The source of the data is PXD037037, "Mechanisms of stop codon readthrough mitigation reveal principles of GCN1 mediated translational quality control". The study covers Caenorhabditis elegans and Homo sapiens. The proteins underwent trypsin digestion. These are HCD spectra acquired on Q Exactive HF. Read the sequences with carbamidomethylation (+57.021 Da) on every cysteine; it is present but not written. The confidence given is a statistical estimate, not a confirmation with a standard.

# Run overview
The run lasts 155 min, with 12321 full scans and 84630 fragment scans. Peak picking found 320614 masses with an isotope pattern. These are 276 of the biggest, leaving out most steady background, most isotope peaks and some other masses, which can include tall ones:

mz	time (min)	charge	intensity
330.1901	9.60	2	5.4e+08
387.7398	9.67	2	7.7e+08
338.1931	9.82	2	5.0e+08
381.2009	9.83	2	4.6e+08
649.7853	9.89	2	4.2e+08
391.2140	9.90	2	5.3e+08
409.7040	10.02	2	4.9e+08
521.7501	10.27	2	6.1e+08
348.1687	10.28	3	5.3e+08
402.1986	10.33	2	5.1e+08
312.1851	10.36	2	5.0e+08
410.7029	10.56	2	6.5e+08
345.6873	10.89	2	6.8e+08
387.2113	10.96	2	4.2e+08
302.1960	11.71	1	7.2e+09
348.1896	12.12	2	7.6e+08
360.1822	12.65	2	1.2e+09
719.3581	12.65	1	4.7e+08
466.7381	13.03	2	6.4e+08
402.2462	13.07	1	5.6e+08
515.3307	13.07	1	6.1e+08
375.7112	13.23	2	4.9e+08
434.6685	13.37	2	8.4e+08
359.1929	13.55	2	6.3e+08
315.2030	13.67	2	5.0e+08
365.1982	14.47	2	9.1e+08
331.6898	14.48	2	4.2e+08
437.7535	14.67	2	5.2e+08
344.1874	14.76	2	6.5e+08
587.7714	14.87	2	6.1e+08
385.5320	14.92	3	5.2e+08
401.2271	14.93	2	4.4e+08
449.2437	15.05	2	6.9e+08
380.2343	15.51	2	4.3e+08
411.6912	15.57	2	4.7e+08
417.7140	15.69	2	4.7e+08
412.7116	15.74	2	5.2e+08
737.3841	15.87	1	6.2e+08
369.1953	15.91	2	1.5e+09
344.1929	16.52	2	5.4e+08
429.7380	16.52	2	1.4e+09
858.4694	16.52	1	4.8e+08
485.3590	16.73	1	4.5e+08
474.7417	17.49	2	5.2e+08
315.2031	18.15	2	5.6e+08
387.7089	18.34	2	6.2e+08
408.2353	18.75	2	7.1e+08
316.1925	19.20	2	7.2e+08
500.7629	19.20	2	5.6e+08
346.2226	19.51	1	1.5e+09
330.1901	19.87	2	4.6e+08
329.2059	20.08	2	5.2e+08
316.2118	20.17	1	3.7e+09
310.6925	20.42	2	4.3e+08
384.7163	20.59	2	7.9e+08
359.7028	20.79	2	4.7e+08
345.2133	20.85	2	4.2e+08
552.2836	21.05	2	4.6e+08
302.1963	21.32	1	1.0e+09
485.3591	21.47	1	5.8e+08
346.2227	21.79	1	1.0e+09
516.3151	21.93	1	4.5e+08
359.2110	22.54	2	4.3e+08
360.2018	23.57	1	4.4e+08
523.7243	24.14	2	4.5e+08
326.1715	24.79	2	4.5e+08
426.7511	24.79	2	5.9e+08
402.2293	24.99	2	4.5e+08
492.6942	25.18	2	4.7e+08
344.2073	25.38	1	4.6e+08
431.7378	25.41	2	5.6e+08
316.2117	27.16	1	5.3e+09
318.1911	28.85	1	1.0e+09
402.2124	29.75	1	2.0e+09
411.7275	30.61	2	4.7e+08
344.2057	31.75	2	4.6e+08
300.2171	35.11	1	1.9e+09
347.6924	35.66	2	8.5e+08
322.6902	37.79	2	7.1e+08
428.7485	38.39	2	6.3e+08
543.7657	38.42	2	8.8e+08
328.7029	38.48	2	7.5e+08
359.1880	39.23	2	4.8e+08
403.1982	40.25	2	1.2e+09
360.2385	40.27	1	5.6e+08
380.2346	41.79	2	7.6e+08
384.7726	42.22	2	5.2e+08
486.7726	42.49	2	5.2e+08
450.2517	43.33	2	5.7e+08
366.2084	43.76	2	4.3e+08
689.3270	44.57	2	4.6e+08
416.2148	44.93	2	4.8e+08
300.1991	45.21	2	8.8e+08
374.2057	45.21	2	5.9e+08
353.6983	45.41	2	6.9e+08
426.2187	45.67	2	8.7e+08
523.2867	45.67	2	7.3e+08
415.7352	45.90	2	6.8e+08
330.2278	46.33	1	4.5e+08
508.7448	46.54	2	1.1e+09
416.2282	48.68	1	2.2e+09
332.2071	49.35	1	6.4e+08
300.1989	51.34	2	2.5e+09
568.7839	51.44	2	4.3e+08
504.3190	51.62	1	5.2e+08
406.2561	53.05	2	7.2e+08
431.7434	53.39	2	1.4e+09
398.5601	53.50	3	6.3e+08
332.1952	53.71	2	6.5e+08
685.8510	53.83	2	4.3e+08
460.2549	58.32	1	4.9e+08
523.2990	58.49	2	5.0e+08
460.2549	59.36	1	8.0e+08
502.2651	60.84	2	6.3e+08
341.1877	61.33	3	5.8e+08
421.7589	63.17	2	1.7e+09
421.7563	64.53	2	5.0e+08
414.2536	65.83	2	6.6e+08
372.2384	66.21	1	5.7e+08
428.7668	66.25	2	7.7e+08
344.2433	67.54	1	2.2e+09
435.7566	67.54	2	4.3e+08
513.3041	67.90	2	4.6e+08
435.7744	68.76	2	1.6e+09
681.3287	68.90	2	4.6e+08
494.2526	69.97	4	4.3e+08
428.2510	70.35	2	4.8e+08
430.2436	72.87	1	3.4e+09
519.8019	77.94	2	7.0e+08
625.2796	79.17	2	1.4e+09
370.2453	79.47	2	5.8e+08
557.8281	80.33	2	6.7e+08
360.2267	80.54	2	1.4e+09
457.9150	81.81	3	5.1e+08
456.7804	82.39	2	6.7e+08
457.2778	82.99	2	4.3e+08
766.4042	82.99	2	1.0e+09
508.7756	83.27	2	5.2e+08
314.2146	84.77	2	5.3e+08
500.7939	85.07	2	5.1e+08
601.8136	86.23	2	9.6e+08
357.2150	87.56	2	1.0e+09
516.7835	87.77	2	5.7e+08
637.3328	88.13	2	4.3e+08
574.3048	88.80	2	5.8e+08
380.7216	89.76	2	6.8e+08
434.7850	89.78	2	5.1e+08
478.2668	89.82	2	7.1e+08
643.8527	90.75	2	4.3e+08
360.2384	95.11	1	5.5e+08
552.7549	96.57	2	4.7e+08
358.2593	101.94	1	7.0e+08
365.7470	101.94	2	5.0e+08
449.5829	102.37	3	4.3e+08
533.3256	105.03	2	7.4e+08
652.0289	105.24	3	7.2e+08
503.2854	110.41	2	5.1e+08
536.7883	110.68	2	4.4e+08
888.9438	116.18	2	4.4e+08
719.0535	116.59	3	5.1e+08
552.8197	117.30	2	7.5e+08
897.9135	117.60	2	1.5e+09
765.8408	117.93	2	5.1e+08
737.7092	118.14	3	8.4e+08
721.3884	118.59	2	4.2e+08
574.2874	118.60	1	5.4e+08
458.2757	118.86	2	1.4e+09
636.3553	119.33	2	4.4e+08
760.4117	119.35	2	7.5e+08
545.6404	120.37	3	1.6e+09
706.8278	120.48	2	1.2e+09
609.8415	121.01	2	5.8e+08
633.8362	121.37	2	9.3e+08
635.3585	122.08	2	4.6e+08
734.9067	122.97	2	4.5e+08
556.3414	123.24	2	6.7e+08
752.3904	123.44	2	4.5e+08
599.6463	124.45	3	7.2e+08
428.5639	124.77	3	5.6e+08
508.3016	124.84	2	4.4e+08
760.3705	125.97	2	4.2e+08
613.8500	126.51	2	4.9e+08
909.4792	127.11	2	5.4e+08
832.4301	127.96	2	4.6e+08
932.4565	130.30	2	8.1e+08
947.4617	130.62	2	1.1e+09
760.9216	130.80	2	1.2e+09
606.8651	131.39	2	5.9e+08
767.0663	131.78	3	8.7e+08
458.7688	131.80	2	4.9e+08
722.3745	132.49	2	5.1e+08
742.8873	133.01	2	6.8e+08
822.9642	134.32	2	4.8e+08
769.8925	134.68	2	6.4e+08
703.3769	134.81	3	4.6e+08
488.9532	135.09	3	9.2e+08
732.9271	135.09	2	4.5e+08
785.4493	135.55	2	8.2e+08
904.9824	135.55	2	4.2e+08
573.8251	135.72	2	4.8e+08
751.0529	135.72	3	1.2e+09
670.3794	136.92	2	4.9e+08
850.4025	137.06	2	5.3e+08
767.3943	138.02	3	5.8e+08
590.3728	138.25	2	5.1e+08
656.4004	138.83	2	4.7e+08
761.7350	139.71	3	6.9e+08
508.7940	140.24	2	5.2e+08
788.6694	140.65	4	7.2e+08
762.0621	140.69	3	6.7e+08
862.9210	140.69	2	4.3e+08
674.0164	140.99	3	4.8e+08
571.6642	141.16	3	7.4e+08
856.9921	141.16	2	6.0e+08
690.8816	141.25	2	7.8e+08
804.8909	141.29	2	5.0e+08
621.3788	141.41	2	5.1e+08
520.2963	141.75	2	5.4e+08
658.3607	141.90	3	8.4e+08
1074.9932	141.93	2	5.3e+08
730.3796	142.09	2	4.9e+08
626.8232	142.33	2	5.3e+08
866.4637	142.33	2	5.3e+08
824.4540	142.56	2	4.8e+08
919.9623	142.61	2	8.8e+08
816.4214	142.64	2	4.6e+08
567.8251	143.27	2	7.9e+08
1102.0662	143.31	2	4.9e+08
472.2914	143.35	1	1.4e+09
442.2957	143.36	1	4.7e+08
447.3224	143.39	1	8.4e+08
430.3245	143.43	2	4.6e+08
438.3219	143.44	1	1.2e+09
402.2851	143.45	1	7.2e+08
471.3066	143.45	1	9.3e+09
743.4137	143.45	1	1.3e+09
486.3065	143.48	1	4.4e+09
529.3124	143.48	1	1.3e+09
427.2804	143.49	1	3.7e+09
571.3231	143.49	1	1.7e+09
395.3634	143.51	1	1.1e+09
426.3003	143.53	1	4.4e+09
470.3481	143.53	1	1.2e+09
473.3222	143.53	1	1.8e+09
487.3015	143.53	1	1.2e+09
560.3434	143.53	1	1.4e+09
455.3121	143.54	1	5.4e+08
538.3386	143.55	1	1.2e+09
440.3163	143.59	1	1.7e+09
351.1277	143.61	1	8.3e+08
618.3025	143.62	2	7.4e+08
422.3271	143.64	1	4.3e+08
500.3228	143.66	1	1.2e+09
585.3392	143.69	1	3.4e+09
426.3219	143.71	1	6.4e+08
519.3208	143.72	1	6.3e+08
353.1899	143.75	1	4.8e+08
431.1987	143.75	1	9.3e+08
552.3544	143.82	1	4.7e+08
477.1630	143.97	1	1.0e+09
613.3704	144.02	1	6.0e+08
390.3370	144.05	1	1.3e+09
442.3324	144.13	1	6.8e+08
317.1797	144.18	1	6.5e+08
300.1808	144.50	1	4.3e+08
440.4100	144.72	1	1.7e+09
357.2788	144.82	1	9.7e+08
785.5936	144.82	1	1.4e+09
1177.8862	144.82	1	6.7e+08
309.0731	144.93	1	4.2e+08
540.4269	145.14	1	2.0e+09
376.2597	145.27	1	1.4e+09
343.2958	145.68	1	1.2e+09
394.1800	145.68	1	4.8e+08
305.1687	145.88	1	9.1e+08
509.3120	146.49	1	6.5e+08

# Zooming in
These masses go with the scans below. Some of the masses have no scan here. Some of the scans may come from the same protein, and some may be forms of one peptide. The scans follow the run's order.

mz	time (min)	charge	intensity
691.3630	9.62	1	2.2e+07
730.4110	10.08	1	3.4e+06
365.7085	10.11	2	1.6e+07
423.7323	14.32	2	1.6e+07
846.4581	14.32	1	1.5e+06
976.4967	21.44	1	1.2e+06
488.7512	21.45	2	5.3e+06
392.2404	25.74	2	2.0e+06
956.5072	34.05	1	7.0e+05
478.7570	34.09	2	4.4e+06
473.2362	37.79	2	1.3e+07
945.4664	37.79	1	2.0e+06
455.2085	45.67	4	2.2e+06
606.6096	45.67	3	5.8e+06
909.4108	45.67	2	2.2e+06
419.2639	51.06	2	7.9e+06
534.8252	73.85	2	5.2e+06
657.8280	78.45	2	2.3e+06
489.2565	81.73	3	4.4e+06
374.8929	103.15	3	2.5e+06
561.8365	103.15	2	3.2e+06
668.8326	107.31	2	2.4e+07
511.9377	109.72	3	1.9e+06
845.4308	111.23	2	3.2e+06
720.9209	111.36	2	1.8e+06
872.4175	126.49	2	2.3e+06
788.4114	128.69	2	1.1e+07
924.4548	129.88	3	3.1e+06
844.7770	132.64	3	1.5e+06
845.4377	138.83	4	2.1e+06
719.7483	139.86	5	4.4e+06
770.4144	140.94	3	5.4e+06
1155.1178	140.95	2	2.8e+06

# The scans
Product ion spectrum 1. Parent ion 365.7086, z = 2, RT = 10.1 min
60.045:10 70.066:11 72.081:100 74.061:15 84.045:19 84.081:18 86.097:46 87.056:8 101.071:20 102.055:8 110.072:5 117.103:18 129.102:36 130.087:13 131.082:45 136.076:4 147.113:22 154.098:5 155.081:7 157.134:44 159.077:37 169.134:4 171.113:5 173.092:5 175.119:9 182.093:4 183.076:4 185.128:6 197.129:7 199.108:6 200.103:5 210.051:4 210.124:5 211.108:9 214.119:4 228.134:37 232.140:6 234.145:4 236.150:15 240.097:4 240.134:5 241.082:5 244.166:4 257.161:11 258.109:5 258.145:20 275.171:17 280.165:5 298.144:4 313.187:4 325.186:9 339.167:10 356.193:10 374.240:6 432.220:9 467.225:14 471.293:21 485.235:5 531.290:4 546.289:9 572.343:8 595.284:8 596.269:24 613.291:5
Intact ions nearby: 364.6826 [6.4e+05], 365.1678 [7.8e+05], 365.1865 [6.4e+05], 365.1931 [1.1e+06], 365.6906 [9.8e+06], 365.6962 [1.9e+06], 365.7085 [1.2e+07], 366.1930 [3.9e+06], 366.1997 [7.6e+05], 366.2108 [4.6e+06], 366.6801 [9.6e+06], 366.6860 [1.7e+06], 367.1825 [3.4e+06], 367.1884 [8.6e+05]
Peptide: SATPVQK [probable]
Protein: Nucleolar protein dao-5 (dao-5, Q9XVS4)
Identified fragments:
- 60.045: a1
- 70.066: P immonium
- 72.081: V immonium
- 74.061: T immonium
- 84.045: Q-NH3 immonium
- 84.081: K-NH3 immonium
- 101.071: Q immonium
- 129.102: y1-H2O
- 130.087: y1-NH3
- 131.082: a2
- 147.113: y1
- 159.077: b2
- 236.150: y4++
- 257.161: y2-H2O
- 258.145: y2-NH3
- 275.171: y2
- 313.187: y6-H2O++
- 325.186: int(PVQ)
- 339.167: b4-H2O
- 374.240: y3
- 471.293: y4
- 572.343: y5

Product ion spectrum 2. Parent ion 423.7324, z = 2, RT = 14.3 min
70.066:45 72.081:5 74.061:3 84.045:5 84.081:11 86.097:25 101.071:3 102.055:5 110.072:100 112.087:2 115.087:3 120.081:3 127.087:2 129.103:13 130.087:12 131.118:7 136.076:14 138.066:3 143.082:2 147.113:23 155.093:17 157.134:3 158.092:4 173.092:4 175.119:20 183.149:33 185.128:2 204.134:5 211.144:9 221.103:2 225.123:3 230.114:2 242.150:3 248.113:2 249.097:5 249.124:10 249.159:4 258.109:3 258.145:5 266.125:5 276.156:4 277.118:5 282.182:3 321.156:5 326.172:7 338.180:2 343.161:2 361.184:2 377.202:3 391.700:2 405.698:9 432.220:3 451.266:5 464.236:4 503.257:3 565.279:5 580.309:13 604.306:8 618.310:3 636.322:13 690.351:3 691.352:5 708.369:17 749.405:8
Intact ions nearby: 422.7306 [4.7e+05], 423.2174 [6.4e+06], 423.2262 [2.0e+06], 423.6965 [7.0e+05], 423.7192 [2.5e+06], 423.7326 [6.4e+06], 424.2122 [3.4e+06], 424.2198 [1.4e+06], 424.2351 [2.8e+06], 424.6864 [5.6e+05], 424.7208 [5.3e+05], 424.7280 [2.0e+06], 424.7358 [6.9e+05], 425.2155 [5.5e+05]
Peptide: PLATSTEK [confident]
Protein: Nucleolar protein dao-5 (dao-5, Q9XVS4)
Identified fragments:
- 70.066: P immonium
- 74.061: T immonium
- 84.045: E-H2O immonium
- 84.081: K-NH3 immonium
- 86.097: L/I immonium
- 102.055: E immonium
- 129.103: y1-H2O
- 130.087: y1-NH3
- 147.113: y1
- 183.149: a2
- 211.144: b2
- 258.145: y2-H2O
- 276.156: y2
- 282.182: b3
- 377.202: y3
- 464.236: y4
- 565.279: y5
- 618.310: y6-H2O
- 636.322: y6
- 749.405: y7

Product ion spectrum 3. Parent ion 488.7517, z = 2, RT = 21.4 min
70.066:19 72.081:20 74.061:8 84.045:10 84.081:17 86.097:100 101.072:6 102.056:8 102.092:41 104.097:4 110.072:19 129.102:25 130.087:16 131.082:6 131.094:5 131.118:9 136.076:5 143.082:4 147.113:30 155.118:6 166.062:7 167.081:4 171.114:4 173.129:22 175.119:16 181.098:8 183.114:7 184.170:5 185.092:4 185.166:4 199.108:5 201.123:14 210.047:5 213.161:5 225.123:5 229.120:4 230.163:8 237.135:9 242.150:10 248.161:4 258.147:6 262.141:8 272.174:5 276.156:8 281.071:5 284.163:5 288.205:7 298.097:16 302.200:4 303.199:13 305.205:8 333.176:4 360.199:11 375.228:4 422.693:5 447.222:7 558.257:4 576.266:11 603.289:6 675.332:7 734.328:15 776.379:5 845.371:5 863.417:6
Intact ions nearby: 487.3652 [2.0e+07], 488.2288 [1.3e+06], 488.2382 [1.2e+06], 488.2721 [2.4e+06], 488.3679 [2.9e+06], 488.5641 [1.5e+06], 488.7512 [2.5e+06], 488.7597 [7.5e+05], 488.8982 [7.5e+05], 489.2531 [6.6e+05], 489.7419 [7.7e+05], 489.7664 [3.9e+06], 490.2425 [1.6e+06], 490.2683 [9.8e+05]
Peptide: LSTVENADK [confident]
Protein: ABC-type antigen peptide transporter (haf-9, O44897)
Identified fragments:
- 72.081: V immonium
- 74.061: T immonium
- 84.045: E-H2O immonium
- 84.081: K-NH3 immonium
- 86.097: L/I immonium
- 102.056: E immonium
- 129.102: y1-H2O
- 130.087: y1-NH3
- 147.113: y1
- 173.129: a2
- 183.114: b2-H2O
- 201.123: b2
- 262.141: y2
- 284.163: b3-H2O
- 333.176: y3
- 447.222: y4
- 558.257: y5-H2O
- 576.266: y5
- 675.332: y6
- 776.379: y7
- 863.417: y8

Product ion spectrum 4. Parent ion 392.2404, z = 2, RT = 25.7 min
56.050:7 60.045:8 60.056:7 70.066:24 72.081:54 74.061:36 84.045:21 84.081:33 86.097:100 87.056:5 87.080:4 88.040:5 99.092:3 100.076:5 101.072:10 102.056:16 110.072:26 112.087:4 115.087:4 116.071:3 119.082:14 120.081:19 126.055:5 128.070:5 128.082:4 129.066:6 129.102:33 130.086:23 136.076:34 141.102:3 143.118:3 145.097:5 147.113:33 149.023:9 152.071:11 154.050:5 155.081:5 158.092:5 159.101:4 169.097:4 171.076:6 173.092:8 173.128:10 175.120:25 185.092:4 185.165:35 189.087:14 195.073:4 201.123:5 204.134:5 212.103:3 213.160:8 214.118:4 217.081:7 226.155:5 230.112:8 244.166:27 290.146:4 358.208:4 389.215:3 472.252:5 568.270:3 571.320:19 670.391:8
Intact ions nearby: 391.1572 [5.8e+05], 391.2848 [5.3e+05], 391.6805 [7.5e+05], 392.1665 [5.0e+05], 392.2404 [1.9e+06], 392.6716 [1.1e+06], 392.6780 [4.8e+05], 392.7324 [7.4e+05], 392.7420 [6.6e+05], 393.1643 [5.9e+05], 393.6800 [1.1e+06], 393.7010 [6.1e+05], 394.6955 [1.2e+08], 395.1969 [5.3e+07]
Peptide: IVVNNPK [confident]
Protein: Transcription factor dpl-1 (dpl-1, Q22703)
Identified fragments:
- 70.066: P immonium
- 72.081: V immonium
- 84.081: K-NH3 immonium
- 86.097: L/I immonium
- 87.056: N immonium
- 129.102: y1-H2O
- 130.086: y1-NH3
- 147.113: y1
- 185.165: a2
- 212.103: int(NP)
- 213.160: b2
- 214.118: int(VN)
- 226.155: y2-H2O
- 244.166: y2
- 358.208: y3
- 472.252: y4
- 571.320: y5
- 670.391: y6

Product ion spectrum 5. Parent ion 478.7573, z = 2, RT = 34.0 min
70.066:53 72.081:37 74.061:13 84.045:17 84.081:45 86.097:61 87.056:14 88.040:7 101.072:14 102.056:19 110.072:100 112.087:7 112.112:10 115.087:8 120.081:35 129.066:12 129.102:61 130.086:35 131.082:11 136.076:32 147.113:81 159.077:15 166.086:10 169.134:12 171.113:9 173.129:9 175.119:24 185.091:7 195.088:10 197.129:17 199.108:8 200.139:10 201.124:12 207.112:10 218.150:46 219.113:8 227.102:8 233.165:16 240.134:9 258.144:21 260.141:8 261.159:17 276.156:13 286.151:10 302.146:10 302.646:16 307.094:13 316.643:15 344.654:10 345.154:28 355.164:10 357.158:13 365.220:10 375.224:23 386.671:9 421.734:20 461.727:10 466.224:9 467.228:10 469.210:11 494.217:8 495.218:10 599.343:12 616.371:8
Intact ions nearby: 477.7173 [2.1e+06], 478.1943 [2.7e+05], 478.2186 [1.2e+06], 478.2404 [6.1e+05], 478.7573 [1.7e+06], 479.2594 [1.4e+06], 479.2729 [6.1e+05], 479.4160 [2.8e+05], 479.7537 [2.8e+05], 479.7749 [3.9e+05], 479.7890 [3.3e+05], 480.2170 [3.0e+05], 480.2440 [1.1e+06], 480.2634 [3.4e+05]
Peptide: NPEQIVEK [confident]
Protein: Glutathione S-transferase kappa 1 (gstk-1, Q09652)
Identified fragments:
- 70.066: P immonium
- 72.081: V immonium
- 84.045: E-H2O immonium
- 84.081: K-NH3 immonium
- 86.097: L/I immonium
- 87.056: a1
- 101.072: Q immonium
- 102.056: E immonium
- 129.102: y1-H2O
- 130.086: y1-NH3
- 147.113: y1
- 258.144: y2-H2O
- 276.156: y2
- 355.164: int(PEQ)
- 375.224: y3
- 421.734: y7++
- 469.210: b4
- 599.343: y5-NH3
- 616.371: y5

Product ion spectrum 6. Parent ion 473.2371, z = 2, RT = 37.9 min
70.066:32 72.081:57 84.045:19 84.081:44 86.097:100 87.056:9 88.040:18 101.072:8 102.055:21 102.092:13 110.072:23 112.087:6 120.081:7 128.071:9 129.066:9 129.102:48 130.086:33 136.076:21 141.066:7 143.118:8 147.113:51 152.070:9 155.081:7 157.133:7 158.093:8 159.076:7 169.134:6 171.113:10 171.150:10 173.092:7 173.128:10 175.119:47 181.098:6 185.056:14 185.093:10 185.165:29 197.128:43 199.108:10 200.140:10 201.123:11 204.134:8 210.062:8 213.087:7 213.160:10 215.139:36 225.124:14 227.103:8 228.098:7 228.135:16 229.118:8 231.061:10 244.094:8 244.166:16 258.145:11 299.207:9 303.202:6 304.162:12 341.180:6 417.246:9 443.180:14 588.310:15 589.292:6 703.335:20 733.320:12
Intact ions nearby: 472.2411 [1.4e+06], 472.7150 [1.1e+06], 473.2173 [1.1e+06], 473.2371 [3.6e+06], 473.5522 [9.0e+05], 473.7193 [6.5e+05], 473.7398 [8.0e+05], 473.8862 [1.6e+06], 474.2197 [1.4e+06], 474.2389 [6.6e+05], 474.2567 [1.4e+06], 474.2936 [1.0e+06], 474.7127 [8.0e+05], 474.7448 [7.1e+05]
Peptide: ELDGNLER [probable]
Protein: Solute carrier family 12 member 9 (CELE_T04B8.5, O44846)
Identified fragments:
- 84.045: E-H2O immonium
- 86.097: L/I immonium
- 87.056: N immonium
- 88.040: D immonium
- 102.055: a1
- 112.087: R-NH3 immonium
- 158.093: y1-NH3
- 175.119: y1
- 215.139: a2
- 225.124: b2-H2O
- 304.162: y2
- 417.246: y3
- 588.310: y5
- 703.335: y6

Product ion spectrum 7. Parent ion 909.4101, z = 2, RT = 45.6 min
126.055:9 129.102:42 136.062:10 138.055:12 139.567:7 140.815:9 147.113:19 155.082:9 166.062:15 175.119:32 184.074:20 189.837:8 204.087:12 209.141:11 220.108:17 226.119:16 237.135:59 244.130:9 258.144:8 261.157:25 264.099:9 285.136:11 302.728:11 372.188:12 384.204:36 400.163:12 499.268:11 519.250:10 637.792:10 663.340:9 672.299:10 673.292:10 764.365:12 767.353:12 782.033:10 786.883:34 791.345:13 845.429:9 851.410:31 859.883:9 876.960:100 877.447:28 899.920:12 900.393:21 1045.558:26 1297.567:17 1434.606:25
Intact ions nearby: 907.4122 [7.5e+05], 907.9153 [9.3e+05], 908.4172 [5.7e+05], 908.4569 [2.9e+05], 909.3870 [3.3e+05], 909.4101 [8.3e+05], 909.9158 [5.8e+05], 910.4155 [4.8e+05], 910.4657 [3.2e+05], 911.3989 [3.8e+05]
Peptide: VHFHDQADTTFEENK [confident]
Protein: Protein Scribble homolog let-413 (let-413, O61967)
Identified fragments:
- 129.102: y1-H2O
- 147.113: y1
- 209.141: a2
- 237.135: b2
- 244.130: y2-NH3
- 261.157: y2
- 372.188: y3-H2O
- 384.204: b3
- 400.163: int(FHD)
- 519.250: y4
- 767.353: y6
- 791.345: y13++
- 859.883: y14++
- 900.393: precursor-H2O++
- 1297.567: y11
- 1434.606: y12

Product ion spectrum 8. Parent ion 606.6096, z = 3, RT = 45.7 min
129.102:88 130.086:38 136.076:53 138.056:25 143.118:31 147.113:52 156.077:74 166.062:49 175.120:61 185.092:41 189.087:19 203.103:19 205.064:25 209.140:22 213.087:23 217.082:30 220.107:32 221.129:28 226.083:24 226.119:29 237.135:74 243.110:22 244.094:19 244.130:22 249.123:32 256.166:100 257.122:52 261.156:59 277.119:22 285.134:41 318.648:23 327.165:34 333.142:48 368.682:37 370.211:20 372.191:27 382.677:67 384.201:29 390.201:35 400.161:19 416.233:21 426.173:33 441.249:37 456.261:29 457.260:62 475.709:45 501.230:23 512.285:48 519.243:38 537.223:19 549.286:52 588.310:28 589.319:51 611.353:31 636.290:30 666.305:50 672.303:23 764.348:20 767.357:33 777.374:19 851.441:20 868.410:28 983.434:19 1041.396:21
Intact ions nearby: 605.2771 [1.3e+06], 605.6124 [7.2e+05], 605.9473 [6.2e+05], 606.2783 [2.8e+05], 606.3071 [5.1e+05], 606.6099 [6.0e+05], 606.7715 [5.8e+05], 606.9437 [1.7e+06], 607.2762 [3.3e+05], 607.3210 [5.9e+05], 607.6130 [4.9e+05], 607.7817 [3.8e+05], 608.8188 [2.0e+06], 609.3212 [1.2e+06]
Same neutral mass as scan 7, in a different charge state and at about the same time. Recurring here: scan 7's b2, b3, y1, y2, y4 and y6.
Peptide: VHFHDQADTTFEENK [confident]
Protein: Protein Scribble homolog let-413 (let-413, O61967)
Identified fragments:
- 129.102: y1-H2O
- 130.086: y1-NH3
- 147.113: y1
- 209.140: a2
- 237.135: b2
- 244.130: y2-NH3
- 261.156: y2
- 318.648: b5++
- 372.191: y3-H2O
- 382.677: b6++
- 384.201: b3
- 390.201: y3
- 400.161: int(FHD)
- 475.709: b8++
- 501.230: y4-H2O
- 519.243: y4
- 537.223: int(HFHD)
- 636.290: b5
- 666.305: y5
- 764.348: b6
- 767.357: y6
- 868.410: y7
- 983.434: y8

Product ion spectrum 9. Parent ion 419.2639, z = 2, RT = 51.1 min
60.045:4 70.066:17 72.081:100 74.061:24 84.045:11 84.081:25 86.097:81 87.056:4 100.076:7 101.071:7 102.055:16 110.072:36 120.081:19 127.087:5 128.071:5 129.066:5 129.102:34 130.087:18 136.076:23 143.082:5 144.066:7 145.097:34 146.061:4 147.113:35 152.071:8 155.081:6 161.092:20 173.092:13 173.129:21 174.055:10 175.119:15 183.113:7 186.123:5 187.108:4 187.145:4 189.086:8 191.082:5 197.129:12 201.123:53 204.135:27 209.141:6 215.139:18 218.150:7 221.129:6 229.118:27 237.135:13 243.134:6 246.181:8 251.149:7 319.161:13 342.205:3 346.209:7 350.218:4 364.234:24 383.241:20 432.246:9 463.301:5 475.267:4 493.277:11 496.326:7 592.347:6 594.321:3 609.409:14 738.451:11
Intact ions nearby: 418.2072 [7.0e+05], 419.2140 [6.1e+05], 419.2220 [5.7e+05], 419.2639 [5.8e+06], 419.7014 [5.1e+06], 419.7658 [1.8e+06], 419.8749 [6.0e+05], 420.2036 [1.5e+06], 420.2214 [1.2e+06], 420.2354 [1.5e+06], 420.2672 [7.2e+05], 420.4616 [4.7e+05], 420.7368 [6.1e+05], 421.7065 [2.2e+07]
Peptide: VELIHVK [confident]
Protein: Uncharacterized protein (CELE_W05B5.1, F5GUH2)
Identified fragments:
- 72.081: V immonium
- 84.045: E-H2O immonium
- 84.081: K-NH3 immonium
- 86.097: L/I immonium
- 102.055: E immonium
- 110.072: H immonium
- 129.102: y1-H2O
- 130.087: y1-NH3
- 147.113: y1
- 201.123: a2
- 209.141: int(HV-CO)
- 215.139: int(EL-CO)
- 229.118: b2
- 237.135: int(HV)
- 243.134: int(EL)
- 246.181: y2
- 251.149: int(IH)
- 342.205: b3
- 346.209: b6++
- 350.218: int(IHV)
- 364.234: int(LIH)
- 383.241: y3
- 463.301: int(LIHV)
- 493.277: int(ELIH)
- 496.326: y4
- 592.347: b5
- 609.409: y5
- 738.451: y6

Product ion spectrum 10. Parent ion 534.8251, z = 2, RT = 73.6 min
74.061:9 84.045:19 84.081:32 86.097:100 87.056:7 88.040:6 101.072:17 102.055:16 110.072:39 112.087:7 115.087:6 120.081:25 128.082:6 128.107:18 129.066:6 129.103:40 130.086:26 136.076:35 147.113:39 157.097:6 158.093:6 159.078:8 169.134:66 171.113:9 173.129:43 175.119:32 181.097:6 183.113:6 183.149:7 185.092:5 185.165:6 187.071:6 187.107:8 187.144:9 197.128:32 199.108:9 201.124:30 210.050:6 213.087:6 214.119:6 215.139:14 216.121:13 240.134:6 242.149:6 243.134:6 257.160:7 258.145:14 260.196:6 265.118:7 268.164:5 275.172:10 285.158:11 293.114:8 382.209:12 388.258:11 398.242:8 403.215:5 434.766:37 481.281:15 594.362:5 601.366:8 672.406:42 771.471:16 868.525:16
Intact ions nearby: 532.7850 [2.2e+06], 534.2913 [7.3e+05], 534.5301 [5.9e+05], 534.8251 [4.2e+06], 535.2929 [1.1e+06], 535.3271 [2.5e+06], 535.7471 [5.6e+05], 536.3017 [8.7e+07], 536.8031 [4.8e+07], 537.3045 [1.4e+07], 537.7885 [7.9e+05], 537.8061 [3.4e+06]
Peptide: VTPVANVLQK [confident]
Protein: Nucleolar protein dao-5 (dao-5, Q9XVS4)
Identified fragments:
- 74.061: T immonium
- 84.045: Q-NH3 immonium
- 84.081: K-NH3 immonium
- 86.097: L/I immonium
- 87.056: N immonium
- 101.072: Q immonium
- 129.103: y1-H2O
- 130.086: y1-NH3
- 147.113: y1
- 173.129: a2
- 183.113: b2-H2O
- 201.124: b2
- 257.160: y2-H2O
- 258.145: y2-NH3
- 268.164: int(PVA)
- 275.172: y2
- 285.158: int(VAN)
- 382.209: int(PVAN)
- 388.258: y3
- 398.242: int(ANVL)
- 434.766: y8++
- 481.281: int(PVANV)
- 594.362: int(PVANVL)
- 601.366: y5
- 672.406: y6
- 771.471: y7
- 868.525: y8

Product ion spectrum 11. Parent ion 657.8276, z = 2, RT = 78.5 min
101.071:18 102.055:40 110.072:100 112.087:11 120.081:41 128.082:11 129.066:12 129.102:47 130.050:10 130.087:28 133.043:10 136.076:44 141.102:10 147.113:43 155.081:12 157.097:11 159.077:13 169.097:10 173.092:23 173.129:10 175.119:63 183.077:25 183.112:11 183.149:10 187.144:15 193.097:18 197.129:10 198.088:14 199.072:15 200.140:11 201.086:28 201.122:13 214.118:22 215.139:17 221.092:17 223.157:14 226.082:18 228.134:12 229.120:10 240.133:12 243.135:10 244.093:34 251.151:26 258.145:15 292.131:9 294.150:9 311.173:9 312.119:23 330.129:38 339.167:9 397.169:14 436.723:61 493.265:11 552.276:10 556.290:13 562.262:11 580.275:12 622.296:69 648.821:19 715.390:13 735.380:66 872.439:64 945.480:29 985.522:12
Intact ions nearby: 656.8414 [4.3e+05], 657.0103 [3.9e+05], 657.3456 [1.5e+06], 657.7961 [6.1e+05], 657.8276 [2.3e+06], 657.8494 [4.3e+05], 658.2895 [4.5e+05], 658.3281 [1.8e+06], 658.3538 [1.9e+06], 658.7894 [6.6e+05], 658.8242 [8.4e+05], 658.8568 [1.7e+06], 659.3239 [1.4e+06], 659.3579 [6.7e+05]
Peptide: EAEIHLGNFER [confident]
Protein: Protein Scribble homolog let-413 (let-413, O61967)
Identified fragments:
- 102.055: a1
- 110.072: H immonium
- 112.087: R-NH3 immonium
- 120.081: F immonium
- 173.092: a2
- 175.119: y1
- 183.077: b2-H2O
- 201.086: b2
- 215.139: int(EI-CO)
- 223.157: int(IH-CO)
- 243.135: int(EI)
- 251.151: int(IH)
- 312.119: b3-H2O
- 330.129: b3
- 436.723: y7++
- 493.265: y8++
- 552.276: a5
- 562.262: b5-H2O
- 580.275: b5
- 622.296: y5
- 648.821: precursor-H2O++
- 735.380: y6
- 872.439: y7
- 985.522: y8

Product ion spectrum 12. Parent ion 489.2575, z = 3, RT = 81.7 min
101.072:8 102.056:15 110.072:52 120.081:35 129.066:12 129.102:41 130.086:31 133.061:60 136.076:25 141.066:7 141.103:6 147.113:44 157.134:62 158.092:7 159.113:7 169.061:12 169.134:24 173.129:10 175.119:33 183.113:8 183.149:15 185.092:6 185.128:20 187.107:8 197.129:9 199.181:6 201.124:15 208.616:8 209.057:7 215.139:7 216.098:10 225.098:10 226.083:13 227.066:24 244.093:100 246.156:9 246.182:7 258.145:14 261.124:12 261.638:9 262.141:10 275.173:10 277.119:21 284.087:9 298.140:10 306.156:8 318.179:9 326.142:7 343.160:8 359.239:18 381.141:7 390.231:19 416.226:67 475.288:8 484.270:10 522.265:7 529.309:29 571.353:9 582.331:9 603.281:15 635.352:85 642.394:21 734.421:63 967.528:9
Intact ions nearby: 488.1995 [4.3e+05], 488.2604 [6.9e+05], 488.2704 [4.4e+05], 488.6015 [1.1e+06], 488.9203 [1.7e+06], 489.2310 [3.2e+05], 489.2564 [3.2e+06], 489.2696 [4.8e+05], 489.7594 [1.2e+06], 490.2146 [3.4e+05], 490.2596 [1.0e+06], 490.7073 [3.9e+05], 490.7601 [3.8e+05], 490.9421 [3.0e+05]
Peptide: EGDPVTSHLLPSGR as its M+1 isotope [confident]
Protein: Peptidase S26 domain-containing protein (immp-1, Q9XVD2)
Identified fragments:
- 102.056: a1
- 110.072: H immonium
- 158.092: y1-NH3
- 169.061: b2-H2O
- 175.119: y1
- 208.616: y4++
- 284.087: b3-H2O
- 381.141: b4-H2O
- 390.231: y7++
- 416.226: y4
- 484.270: y9++
- 522.265: int(PVTSH)
- 529.309: y5
- 582.331: y11++
- 635.352: int(PVTSHL)
- 642.394: y6
- 967.528: y9

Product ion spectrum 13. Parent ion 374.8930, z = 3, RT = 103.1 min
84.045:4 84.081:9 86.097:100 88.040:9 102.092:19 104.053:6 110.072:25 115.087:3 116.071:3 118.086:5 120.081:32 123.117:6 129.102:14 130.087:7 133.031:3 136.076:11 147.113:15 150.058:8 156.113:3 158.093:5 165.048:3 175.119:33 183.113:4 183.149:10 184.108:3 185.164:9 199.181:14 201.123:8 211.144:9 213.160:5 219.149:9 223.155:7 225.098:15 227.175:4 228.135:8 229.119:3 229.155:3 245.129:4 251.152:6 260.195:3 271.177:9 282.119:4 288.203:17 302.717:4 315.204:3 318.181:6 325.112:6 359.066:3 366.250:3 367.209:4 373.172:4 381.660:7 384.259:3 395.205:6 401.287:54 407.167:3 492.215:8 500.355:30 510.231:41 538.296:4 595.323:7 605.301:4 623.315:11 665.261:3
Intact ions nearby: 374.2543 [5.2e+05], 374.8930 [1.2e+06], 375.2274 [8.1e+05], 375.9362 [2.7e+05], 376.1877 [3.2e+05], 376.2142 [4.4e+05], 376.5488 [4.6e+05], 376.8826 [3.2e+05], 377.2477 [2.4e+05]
Peptide: HSGIDIVLIR [confident]
Protein: Isocitrate dehydrogenase [NAD] subunit, mitochondrial (idhg-2, Q95YD8)
Identified fragments:
- 86.097: L/I immonium
- 88.040: D immonium
- 110.072: H immonium
- 158.093: y1-NH3
- 175.119: y1
- 185.164: int(IV-CO)
- 199.181: int(LI-CO)
- 201.123: int(ID-CO)
- 213.160: int(IV)
- 225.098: b2
- 227.175: int(LI)
- 229.119: int(ID)
- 271.177: y2-NH3
- 282.119: b3
- 288.203: y2
- 367.209: a4
- 373.172: int(SGID)
- 384.259: y3-NH3
- 395.205: b4
- 401.287: y3
- 500.355: y4
- 510.231: b5
- 595.323: a6
- 605.301: b6-H2O
- 623.315: b6

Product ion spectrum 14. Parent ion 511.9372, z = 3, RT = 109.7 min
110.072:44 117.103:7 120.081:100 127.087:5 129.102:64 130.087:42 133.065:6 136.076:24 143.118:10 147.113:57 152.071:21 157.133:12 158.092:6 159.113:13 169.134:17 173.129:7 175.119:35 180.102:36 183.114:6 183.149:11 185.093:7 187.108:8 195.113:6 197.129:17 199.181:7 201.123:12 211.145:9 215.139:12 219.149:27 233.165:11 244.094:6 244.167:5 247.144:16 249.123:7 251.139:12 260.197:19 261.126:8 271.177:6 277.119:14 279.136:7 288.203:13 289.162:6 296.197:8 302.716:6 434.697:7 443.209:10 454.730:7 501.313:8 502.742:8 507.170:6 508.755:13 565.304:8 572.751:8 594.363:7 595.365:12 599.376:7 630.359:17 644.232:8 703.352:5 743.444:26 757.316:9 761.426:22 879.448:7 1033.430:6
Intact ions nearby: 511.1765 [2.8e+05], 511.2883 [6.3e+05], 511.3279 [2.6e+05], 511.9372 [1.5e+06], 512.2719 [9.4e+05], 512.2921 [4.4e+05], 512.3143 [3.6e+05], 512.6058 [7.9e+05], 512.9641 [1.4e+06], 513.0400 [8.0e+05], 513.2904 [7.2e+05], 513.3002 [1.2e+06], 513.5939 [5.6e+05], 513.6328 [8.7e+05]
Peptide: KFEIHDDFEILK [confident]
Protein: Transcription factor dpl-1 (dpl-1, Q22703)
Identified fragments:
- 110.072: H immonium
- 120.081: F immonium
- 129.102: y1-H2O
- 130.087: y1-NH3
- 147.113: y1
- 251.139: b4-NH3++
- 260.197: y2
- 434.697: b7-NH3++
- 443.209: b7++
- 507.170: int(DDFE)
- 508.755: y8++
- 565.304: y9++
- 572.751: b9-NH3++
- 703.352: y11++
- 879.448: y7

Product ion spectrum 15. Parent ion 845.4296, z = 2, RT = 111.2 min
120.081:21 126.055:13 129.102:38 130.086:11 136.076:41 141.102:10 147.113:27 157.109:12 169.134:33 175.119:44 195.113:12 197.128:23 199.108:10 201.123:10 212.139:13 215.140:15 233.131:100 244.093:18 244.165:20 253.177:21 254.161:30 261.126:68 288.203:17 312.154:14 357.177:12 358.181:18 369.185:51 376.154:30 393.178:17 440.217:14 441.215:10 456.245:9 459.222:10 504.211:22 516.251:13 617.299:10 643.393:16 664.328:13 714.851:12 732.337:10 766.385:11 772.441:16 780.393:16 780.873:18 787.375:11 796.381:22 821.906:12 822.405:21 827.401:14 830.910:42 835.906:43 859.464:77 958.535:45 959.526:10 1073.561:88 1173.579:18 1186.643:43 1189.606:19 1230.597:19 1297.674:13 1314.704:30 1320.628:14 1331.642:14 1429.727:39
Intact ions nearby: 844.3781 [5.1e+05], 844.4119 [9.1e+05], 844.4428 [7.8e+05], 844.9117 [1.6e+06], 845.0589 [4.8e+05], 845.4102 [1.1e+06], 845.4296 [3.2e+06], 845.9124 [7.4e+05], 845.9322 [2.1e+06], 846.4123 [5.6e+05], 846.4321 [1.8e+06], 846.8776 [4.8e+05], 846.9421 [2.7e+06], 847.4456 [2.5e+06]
Peptide: M[Oxidation]LDQLDVSENQIIR [confident]
Protein: Protein Scribble homolog let-413 (let-413, O61967)
Identified fragments:
- 157.109: y1-H2O
- 175.119: y1
- 197.128: b2-CH4SO
- 233.131: a2
- 244.093: int(DQ)
- 261.126: b2
- 288.203: y2
- 312.154: b3-CH4SO
- 357.177: int(LDQ)
- 376.154: b3
- 440.217: b4-CH4SO
- 456.245: int(QLDV)
- 504.211: b4
- 617.299: b5
- 643.393: y5
- 859.464: y7
- 958.535: y8
- 1073.561: y9
- 1186.643: y10
- 1297.674: y11-NH3
- 1314.704: y11
- 1429.727: y12

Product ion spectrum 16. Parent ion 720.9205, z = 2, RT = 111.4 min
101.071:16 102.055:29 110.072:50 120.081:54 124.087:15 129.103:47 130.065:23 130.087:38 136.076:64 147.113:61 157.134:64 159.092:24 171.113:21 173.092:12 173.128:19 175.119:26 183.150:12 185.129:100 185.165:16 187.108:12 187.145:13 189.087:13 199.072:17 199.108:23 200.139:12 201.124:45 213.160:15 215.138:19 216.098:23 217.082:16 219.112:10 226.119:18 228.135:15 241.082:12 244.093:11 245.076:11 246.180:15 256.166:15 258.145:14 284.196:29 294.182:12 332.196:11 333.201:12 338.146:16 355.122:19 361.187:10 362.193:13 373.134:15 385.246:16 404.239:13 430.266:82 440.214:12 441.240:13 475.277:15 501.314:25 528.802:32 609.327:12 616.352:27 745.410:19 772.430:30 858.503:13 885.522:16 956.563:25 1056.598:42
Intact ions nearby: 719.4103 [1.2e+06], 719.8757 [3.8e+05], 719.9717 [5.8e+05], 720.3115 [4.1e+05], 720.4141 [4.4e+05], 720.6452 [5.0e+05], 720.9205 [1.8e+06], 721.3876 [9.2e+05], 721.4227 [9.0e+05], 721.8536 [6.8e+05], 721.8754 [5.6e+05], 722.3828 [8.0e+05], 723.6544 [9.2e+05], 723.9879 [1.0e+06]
Peptide: AIVTPTIESVPSVK [confident]
Protein: Trafficking protein particle complex subunit 6B (trpp-6, Q9XU81)
Identified fragments:
- 102.055: E immonium
- 129.103: y1-H2O
- 130.087: y1-NH3
- 147.113: y1
- 157.134: a2
- 185.129: b2
- 246.180: y2
- 284.196: b3
- 385.246: b4
- 430.266: y4
- 528.802: y10++
- 745.410: y7
- 858.503: y8
- 1056.598: y10
Probably co-isolated: EENIAIGVDLVNR (2+, m/z 721.39): y1 175.119, b3 373.134, y4 501.314, y7 772.430, y8 885.522

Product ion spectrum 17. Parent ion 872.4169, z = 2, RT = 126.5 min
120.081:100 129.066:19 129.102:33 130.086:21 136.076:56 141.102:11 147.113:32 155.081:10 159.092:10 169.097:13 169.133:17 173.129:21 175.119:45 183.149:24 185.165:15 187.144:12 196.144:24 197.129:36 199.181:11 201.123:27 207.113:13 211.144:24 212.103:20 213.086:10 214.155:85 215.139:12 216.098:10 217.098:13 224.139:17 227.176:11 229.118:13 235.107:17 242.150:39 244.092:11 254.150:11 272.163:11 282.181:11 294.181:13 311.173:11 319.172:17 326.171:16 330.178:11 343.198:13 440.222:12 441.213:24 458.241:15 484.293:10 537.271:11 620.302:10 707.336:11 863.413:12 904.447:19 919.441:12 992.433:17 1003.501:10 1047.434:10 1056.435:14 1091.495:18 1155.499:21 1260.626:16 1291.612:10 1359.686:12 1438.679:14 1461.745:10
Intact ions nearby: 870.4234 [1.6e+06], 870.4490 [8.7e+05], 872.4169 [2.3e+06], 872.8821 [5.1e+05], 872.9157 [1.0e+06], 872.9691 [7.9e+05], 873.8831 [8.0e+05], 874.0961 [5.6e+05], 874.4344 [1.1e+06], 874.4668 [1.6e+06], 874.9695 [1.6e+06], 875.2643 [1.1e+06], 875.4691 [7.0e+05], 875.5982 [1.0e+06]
Peptide: QIFSIVEENM[Oxidation]NEFK [probable]
Protein: Death domain-containing protein (thoc-1, Q9N5E3)
Identified fragments:
- 120.081: F immonium
- 129.102: y1-H2O
- 130.086: y1-NH3
- 147.113: y1
- 214.155: a2
- 224.139: b2-H2O
- 242.150: b2
- 294.181: y2
- 458.241: b4-H2O
- 537.271: y4
- 620.302: y5-CH4SO
- 863.413: precursor-H2O++
- 992.433: y8-CH4SO
- 1056.435: y8
- 1091.495: y9-CH4SO
- 1155.499: y9
- 1291.612: y11-CH4SO
- 1438.679: y12-CH4SO

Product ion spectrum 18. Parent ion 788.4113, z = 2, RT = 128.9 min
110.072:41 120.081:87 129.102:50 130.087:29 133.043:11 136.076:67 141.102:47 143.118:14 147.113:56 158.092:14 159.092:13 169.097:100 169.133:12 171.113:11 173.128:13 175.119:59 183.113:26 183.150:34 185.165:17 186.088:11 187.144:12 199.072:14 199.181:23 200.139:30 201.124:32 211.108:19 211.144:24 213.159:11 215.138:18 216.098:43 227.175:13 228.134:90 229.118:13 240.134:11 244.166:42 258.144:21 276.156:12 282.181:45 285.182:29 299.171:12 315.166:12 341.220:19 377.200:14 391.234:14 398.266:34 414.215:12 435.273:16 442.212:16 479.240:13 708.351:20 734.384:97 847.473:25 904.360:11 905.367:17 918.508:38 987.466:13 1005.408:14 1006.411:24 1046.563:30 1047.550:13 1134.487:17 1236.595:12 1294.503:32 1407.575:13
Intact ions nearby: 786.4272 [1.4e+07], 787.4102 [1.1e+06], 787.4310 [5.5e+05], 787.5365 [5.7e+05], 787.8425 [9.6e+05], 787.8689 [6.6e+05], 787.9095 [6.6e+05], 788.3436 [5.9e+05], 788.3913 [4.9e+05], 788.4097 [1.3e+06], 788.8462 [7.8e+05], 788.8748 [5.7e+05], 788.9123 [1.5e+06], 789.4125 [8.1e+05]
Peptide: SQSNLQAIPSDIFR [confident]
Protein: Protein Scribble homolog let-413 (let-413, O61967)
Identified fragments:
- 120.081: F immonium
- 158.092: y1-NH3
- 175.119: y1
- 199.072: b2-NH3
- 216.098: b2
- 282.181: int(AIP)
- 315.166: int(SNL)
- 435.273: y3
- 734.384: y6
- 847.473: y7
- 918.508: y8
- 1046.563: y9

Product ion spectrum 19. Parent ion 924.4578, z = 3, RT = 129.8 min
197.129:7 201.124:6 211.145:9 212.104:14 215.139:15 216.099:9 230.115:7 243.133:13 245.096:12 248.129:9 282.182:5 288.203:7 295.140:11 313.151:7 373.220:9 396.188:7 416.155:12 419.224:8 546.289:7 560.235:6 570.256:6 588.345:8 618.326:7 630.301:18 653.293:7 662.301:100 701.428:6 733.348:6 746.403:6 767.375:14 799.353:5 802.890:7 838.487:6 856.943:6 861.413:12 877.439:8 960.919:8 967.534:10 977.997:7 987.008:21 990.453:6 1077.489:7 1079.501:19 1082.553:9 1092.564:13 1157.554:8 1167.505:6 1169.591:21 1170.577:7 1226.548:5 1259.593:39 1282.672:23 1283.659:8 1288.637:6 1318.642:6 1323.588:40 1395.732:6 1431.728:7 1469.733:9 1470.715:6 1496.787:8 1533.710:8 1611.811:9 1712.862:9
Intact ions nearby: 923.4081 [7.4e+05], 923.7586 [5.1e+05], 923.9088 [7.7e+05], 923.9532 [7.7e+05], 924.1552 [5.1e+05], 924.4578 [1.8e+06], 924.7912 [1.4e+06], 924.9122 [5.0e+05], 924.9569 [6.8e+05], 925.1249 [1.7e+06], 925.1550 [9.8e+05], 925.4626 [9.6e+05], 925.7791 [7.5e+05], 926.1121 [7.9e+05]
Peptide: PSQTSSPNPYTDTILSDEHLTQLAR [confident]
Protein: Death domain-containing protein (thoc-1, Q9N5E3)
Identified fragments:
- 295.140: b3-H2O
- 313.151: b3
- 396.188: b4-H2O
- 570.256: b6-H2O
- 588.345: y5
- 701.428: y6
- 799.353: b8
- 838.487: y7
- 856.943: y15++
- 967.534: y8
- 977.997: y17-H2O++
- 987.008: y17++
- 1082.553: y9
- 1092.564: y19++
- 1169.591: y10
- 1170.577: y21-H2O++
- 1282.672: y11
- 1395.732: y12
- 1496.787: y13
- 1611.811: y14
- 1712.862: y15

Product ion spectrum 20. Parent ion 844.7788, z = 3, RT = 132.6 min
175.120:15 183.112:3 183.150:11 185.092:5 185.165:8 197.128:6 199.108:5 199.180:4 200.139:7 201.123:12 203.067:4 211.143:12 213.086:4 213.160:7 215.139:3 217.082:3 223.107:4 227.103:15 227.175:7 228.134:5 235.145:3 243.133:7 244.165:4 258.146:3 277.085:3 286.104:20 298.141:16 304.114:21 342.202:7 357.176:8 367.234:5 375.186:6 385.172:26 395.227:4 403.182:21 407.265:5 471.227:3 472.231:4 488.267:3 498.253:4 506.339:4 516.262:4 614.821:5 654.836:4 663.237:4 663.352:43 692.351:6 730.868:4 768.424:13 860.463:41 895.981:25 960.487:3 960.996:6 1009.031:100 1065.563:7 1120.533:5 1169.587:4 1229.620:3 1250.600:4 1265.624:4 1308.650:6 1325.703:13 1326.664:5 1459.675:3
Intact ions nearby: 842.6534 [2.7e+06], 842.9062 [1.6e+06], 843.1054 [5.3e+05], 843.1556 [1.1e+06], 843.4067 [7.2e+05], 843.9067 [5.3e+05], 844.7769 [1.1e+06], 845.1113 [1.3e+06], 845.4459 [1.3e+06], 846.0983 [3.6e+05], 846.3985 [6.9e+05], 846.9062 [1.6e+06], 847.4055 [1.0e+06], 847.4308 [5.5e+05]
Peptide: SDTVIPEAPSPIPPPAQFEEVRR [confident]
Protein: Uncharacterized protein (CELE_W05B5.1, F5GUH2)
Identified fragments:
- 175.120: y1
- 183.112: int(TV-H2O)
- 183.150: int(IP-CO)
- 185.092: int(PS)
- 185.165: int(VI-CO)
- 199.108: int(PE-CO)
- 201.123: int(TV)
- 203.067: b2
- 211.143: int(IP)
- 213.160: int(VI)
- 217.082: int(DT)
- 227.103: int(PE)
- 286.104: b3-H2O
- 298.141: int(PEA)
- 304.114: b3
- 375.186: a4
- 385.172: b4-H2O
- 395.227: int(PSPI)
- 403.182: b4
- 498.253: b5-H2O
- 516.262: b5
- 614.821: y10++
- 654.836: y11-NH3++
- 663.352: y11++
- 768.424: y13++
- 860.463: y15++
- 895.981: y16++
- 960.487: y17++
- 960.996: y17++ M+1
- 1009.031: y18++
- 1065.563: y19++
- 1308.650: y11-NH3
- 1325.703: y11

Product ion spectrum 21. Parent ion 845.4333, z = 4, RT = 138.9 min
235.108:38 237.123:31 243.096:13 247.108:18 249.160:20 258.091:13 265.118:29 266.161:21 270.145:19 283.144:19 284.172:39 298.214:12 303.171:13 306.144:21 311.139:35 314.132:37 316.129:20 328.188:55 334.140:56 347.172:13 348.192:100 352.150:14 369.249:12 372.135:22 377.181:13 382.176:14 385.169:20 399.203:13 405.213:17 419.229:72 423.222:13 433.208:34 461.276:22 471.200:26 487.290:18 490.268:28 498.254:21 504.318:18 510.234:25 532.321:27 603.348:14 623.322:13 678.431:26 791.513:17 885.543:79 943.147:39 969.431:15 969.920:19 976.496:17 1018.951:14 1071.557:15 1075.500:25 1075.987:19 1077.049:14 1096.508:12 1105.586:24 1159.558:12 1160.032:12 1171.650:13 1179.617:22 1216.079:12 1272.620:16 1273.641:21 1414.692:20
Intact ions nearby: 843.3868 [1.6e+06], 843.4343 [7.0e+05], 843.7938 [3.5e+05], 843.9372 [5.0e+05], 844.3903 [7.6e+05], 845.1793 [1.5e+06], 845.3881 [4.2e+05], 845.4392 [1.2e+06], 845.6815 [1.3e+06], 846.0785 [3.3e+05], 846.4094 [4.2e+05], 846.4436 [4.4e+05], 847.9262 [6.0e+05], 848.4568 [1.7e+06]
Peptide: YTSVVPCNVFGPHDNYNLQSGHVLPALIHK as its M+2 isotope [probable]
Protein: GDP-L-fucose synthase (ger-1, G5EER4)
Identified fragments:
- 237.123: a2
- 247.108: b2-H2O
- 265.118: b2
- 266.161: y2-H2O
- 284.172: y2
- 298.214: int(ALI)
- 334.140: b3-H2O
- 352.150: b3
- 372.135: int(PCN)
- 433.208: b4-H2O
- 471.200: int(VPCN)
- 532.321: int(PALIH)
- 678.431: y6
- 791.513: y7
- 943.147: y25+++
- 1105.586: y20++

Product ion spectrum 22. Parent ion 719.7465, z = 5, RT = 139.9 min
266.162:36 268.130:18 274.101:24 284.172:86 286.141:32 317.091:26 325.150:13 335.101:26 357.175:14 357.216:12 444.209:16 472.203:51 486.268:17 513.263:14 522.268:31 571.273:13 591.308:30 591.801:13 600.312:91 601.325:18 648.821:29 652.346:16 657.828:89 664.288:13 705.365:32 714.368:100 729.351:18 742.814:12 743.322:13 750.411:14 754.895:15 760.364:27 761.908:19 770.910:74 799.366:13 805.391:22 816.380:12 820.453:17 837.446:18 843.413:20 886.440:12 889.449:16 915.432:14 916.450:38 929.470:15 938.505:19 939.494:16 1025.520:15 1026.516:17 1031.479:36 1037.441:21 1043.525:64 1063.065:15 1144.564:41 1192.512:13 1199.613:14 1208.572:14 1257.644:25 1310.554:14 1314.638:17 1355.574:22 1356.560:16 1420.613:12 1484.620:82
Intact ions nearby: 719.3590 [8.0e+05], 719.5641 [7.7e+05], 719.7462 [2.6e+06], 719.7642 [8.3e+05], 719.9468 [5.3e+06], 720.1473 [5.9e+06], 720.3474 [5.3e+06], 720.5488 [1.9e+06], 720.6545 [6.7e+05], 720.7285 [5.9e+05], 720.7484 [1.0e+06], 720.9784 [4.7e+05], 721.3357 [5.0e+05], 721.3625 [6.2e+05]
Peptide: SSCIAM[Oxidation]LEHFYEPTSGEVLIDGVPVREYDHK [probable]
Protein: ABC-type antigen peptide transporter (haf-9, O44897)
Identified fragments:
- 266.162: y2-H2O
- 268.130: int(PTS-H2O)
- 284.172: y2
- 286.141: int(PTS)
- 317.091: b3-H2O
- 335.101: b3
- 472.203: int(PTSGE)
- 513.263: y8-H2O++
- 522.268: y8++
- 571.273: int(PTSGEV)
- 591.308: y10-H2O++
- 591.801: y10-NH3++
- 600.312: y10++
- 648.821: y11-H2O++
- 657.828: y11++
- 705.365: y12-H2O++
- 714.368: y12++
- 742.814: b12++
- 743.322: b12++ M+1
- 760.364: int(PVREYD)
- 761.908: y13-H2O++
- 770.910: y13++
- 820.453: y14++
- 1025.520: y8-H2O
- 1026.516: y8-H2O M+1
- 1043.525: y8
- 1192.512: b10
- 1199.613: y10
- 1314.638: y11
- 1355.574: b11
- 1420.613: b12-CH4SO
- 1484.620: b12

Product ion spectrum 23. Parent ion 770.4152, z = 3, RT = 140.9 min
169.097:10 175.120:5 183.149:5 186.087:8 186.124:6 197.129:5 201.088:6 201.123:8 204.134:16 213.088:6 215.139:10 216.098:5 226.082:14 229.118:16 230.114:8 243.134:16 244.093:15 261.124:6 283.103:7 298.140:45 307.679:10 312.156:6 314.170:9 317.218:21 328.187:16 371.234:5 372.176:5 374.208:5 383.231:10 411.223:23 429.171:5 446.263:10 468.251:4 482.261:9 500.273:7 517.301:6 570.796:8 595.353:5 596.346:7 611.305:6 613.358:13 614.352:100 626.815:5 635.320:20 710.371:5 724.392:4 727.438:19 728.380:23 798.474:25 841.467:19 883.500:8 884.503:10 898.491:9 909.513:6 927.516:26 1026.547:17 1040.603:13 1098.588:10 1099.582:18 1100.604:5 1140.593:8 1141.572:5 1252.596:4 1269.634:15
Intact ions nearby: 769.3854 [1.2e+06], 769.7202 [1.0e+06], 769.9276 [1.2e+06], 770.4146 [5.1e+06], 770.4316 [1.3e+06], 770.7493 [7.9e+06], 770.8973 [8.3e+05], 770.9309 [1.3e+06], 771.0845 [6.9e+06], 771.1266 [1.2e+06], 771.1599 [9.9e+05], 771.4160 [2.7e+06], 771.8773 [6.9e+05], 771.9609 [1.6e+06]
Peptide: KLEELDLGQNELEALPAEIGK [confident]
Protein: Protein Scribble homolog let-413 (let-413, O61967)
Identified fragments:
- 169.097: int(PA)
- 186.087: int(GQ)
- 186.124: y2-H2O
- 201.088: int(EA)
- 201.123: int(LD-CO)
- 204.134: y2
- 215.139: int(LE-CO)
- 216.098: int(NE-CO)
- 226.082: int(NE-H2O)
- 229.118: int(LD)
- 243.134: int(LE)
- 244.093: int(NE)
- 298.140: int(PAE)
- 307.679: y6++
- 314.170: int(LEA)
- 317.218: y3
- 371.234: b3
- 372.176: int(LEE)
- 411.223: int(EALP)
- 429.171: int(GQNE)
- 446.263: y4
- 482.261: b4-H2O
- 500.273: b4
- 517.301: y5
- 570.796: b10++
- 595.353: b5-H2O
- 596.346: y6-H2O
- 613.358: b5
- 614.352: y6
- 626.815: b11-NH3++
- 635.320: b11++
- 710.371: b6-H2O
- 727.438: y7
- 728.380: b6
- 798.474: y8
- 841.467: b7
- 898.491: b8
- 909.513: y9-H2O
- 927.516: y9
- 1026.547: b9
- 1040.603: y10
- 1140.593: b10
- 1252.596: b11-NH3
- 1269.634: b11

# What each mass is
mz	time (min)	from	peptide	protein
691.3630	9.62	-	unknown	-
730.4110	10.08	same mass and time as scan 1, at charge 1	SATPVQK	dao-5
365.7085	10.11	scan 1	SATPVQK	dao-5
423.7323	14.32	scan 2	PLATSTEK	dao-5
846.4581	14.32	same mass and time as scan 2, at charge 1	PLATSTEK	dao-5
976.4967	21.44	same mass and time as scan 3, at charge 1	LSTVENADK	haf-9
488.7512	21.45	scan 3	LSTVENADK	haf-9
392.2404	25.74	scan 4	IVVNNPK	dpl-1
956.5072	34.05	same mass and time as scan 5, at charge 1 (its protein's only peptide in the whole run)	NPEQIVEK	gstk-1 (rests on one peptide)
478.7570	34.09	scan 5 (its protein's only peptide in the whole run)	NPEQIVEK	gstk-1 (rests on one peptide)
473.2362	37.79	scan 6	ELDGNLER	Solute carrier family 12 member 9 (O44846)
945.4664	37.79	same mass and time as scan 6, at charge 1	ELDGNLER	Solute carrier family 12 member 9 (O44846)
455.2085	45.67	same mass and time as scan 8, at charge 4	VHFHDQADTTFEENK	let-413
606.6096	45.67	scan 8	VHFHDQADTTFEENK	let-413
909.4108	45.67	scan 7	VHFHDQADTTFEENK	let-413
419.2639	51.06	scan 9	VELIHVK	Uncharacterized protein (F5GUH2)
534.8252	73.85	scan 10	VTPVANVLQK	dao-5
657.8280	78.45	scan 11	EAEIHLGNFER	let-413
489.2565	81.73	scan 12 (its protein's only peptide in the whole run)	EGDPVTSHLLPSGR as its M+1 isotope	immp-1 (rests on one peptide)
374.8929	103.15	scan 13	HSGIDIVLIR	idhg-2
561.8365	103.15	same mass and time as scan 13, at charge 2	HSGIDIVLIR	idhg-2
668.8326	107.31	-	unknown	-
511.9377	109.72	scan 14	KFEIHDDFEILK	dpl-1
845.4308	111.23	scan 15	M[Oxidation]LDQLDVSENQIIR	let-413
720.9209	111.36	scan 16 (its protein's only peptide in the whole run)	AIVTPTIESVPSVK	trpp-6 (rests on one peptide)
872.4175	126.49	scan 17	QIFSIVEENM[Oxidation]NEFK	thoc-1
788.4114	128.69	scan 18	SQSNLQAIPSDIFR	let-413
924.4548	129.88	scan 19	PSQTSSPNPYTDTILSDEHLTQLAR	thoc-1
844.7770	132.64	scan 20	SDTVIPEAPSPIPPPAQFEEVRR	Uncharacterized protein (F5GUH2)
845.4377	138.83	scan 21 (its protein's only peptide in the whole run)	YTSVVPCNVFGPHDNYNLQSGHVLPALIHK as its M+2 isotope	ger-1 (rests on one peptide)
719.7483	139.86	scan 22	SSCIAM[Oxidation]LEHFYEPTSGEVLIDGVPVREYDHK	haf-9
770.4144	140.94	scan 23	KLEELDLGQNELEALPAEIGK	let-413
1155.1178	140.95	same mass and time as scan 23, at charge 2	KLEELDLGQNELEALPAEIGK	let-413

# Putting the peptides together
- Scans 1, 2 and 10: 3 peptides of Nucleolar protein dao-5 (dao-5, Q9XVS4). These scans cover residues 107-113, 202-211 and 878-885 of its 971 residues.
- Scans 3 and 22: 2 peptides of ABC-type antigen peptide transporter (haf-9, O44897). These scans cover residues 564-594 and 720-728 of its 815 residues.
- Scans 4 and 14: 2 peptides of Transcription factor dpl-1 (dpl-1, Q22703). These scans cover residues 248-259 and 543-549 of its 598 residues.
- Scans 7, 8, 11, 15, 18 and 23: 5 peptides of Protein Scribble homolog let-413 (let-413, O61967). These scans cover residues 21-34, 175-195, 221-234 and 447-472 of its 699 residues.
- Scans 9 and 20: 2 peptides of Uncharacterized protein (CELE_W05B5.1, F5GUH2). These scans cover residues 61-83 and 210-216 of its 226 residues.
- Scans 17 and 19: 2 peptides of Death domain-containing protein (thoc-1, Q9N5E3). These scans cover residues 96-109 and 559-583 of its 665 residues.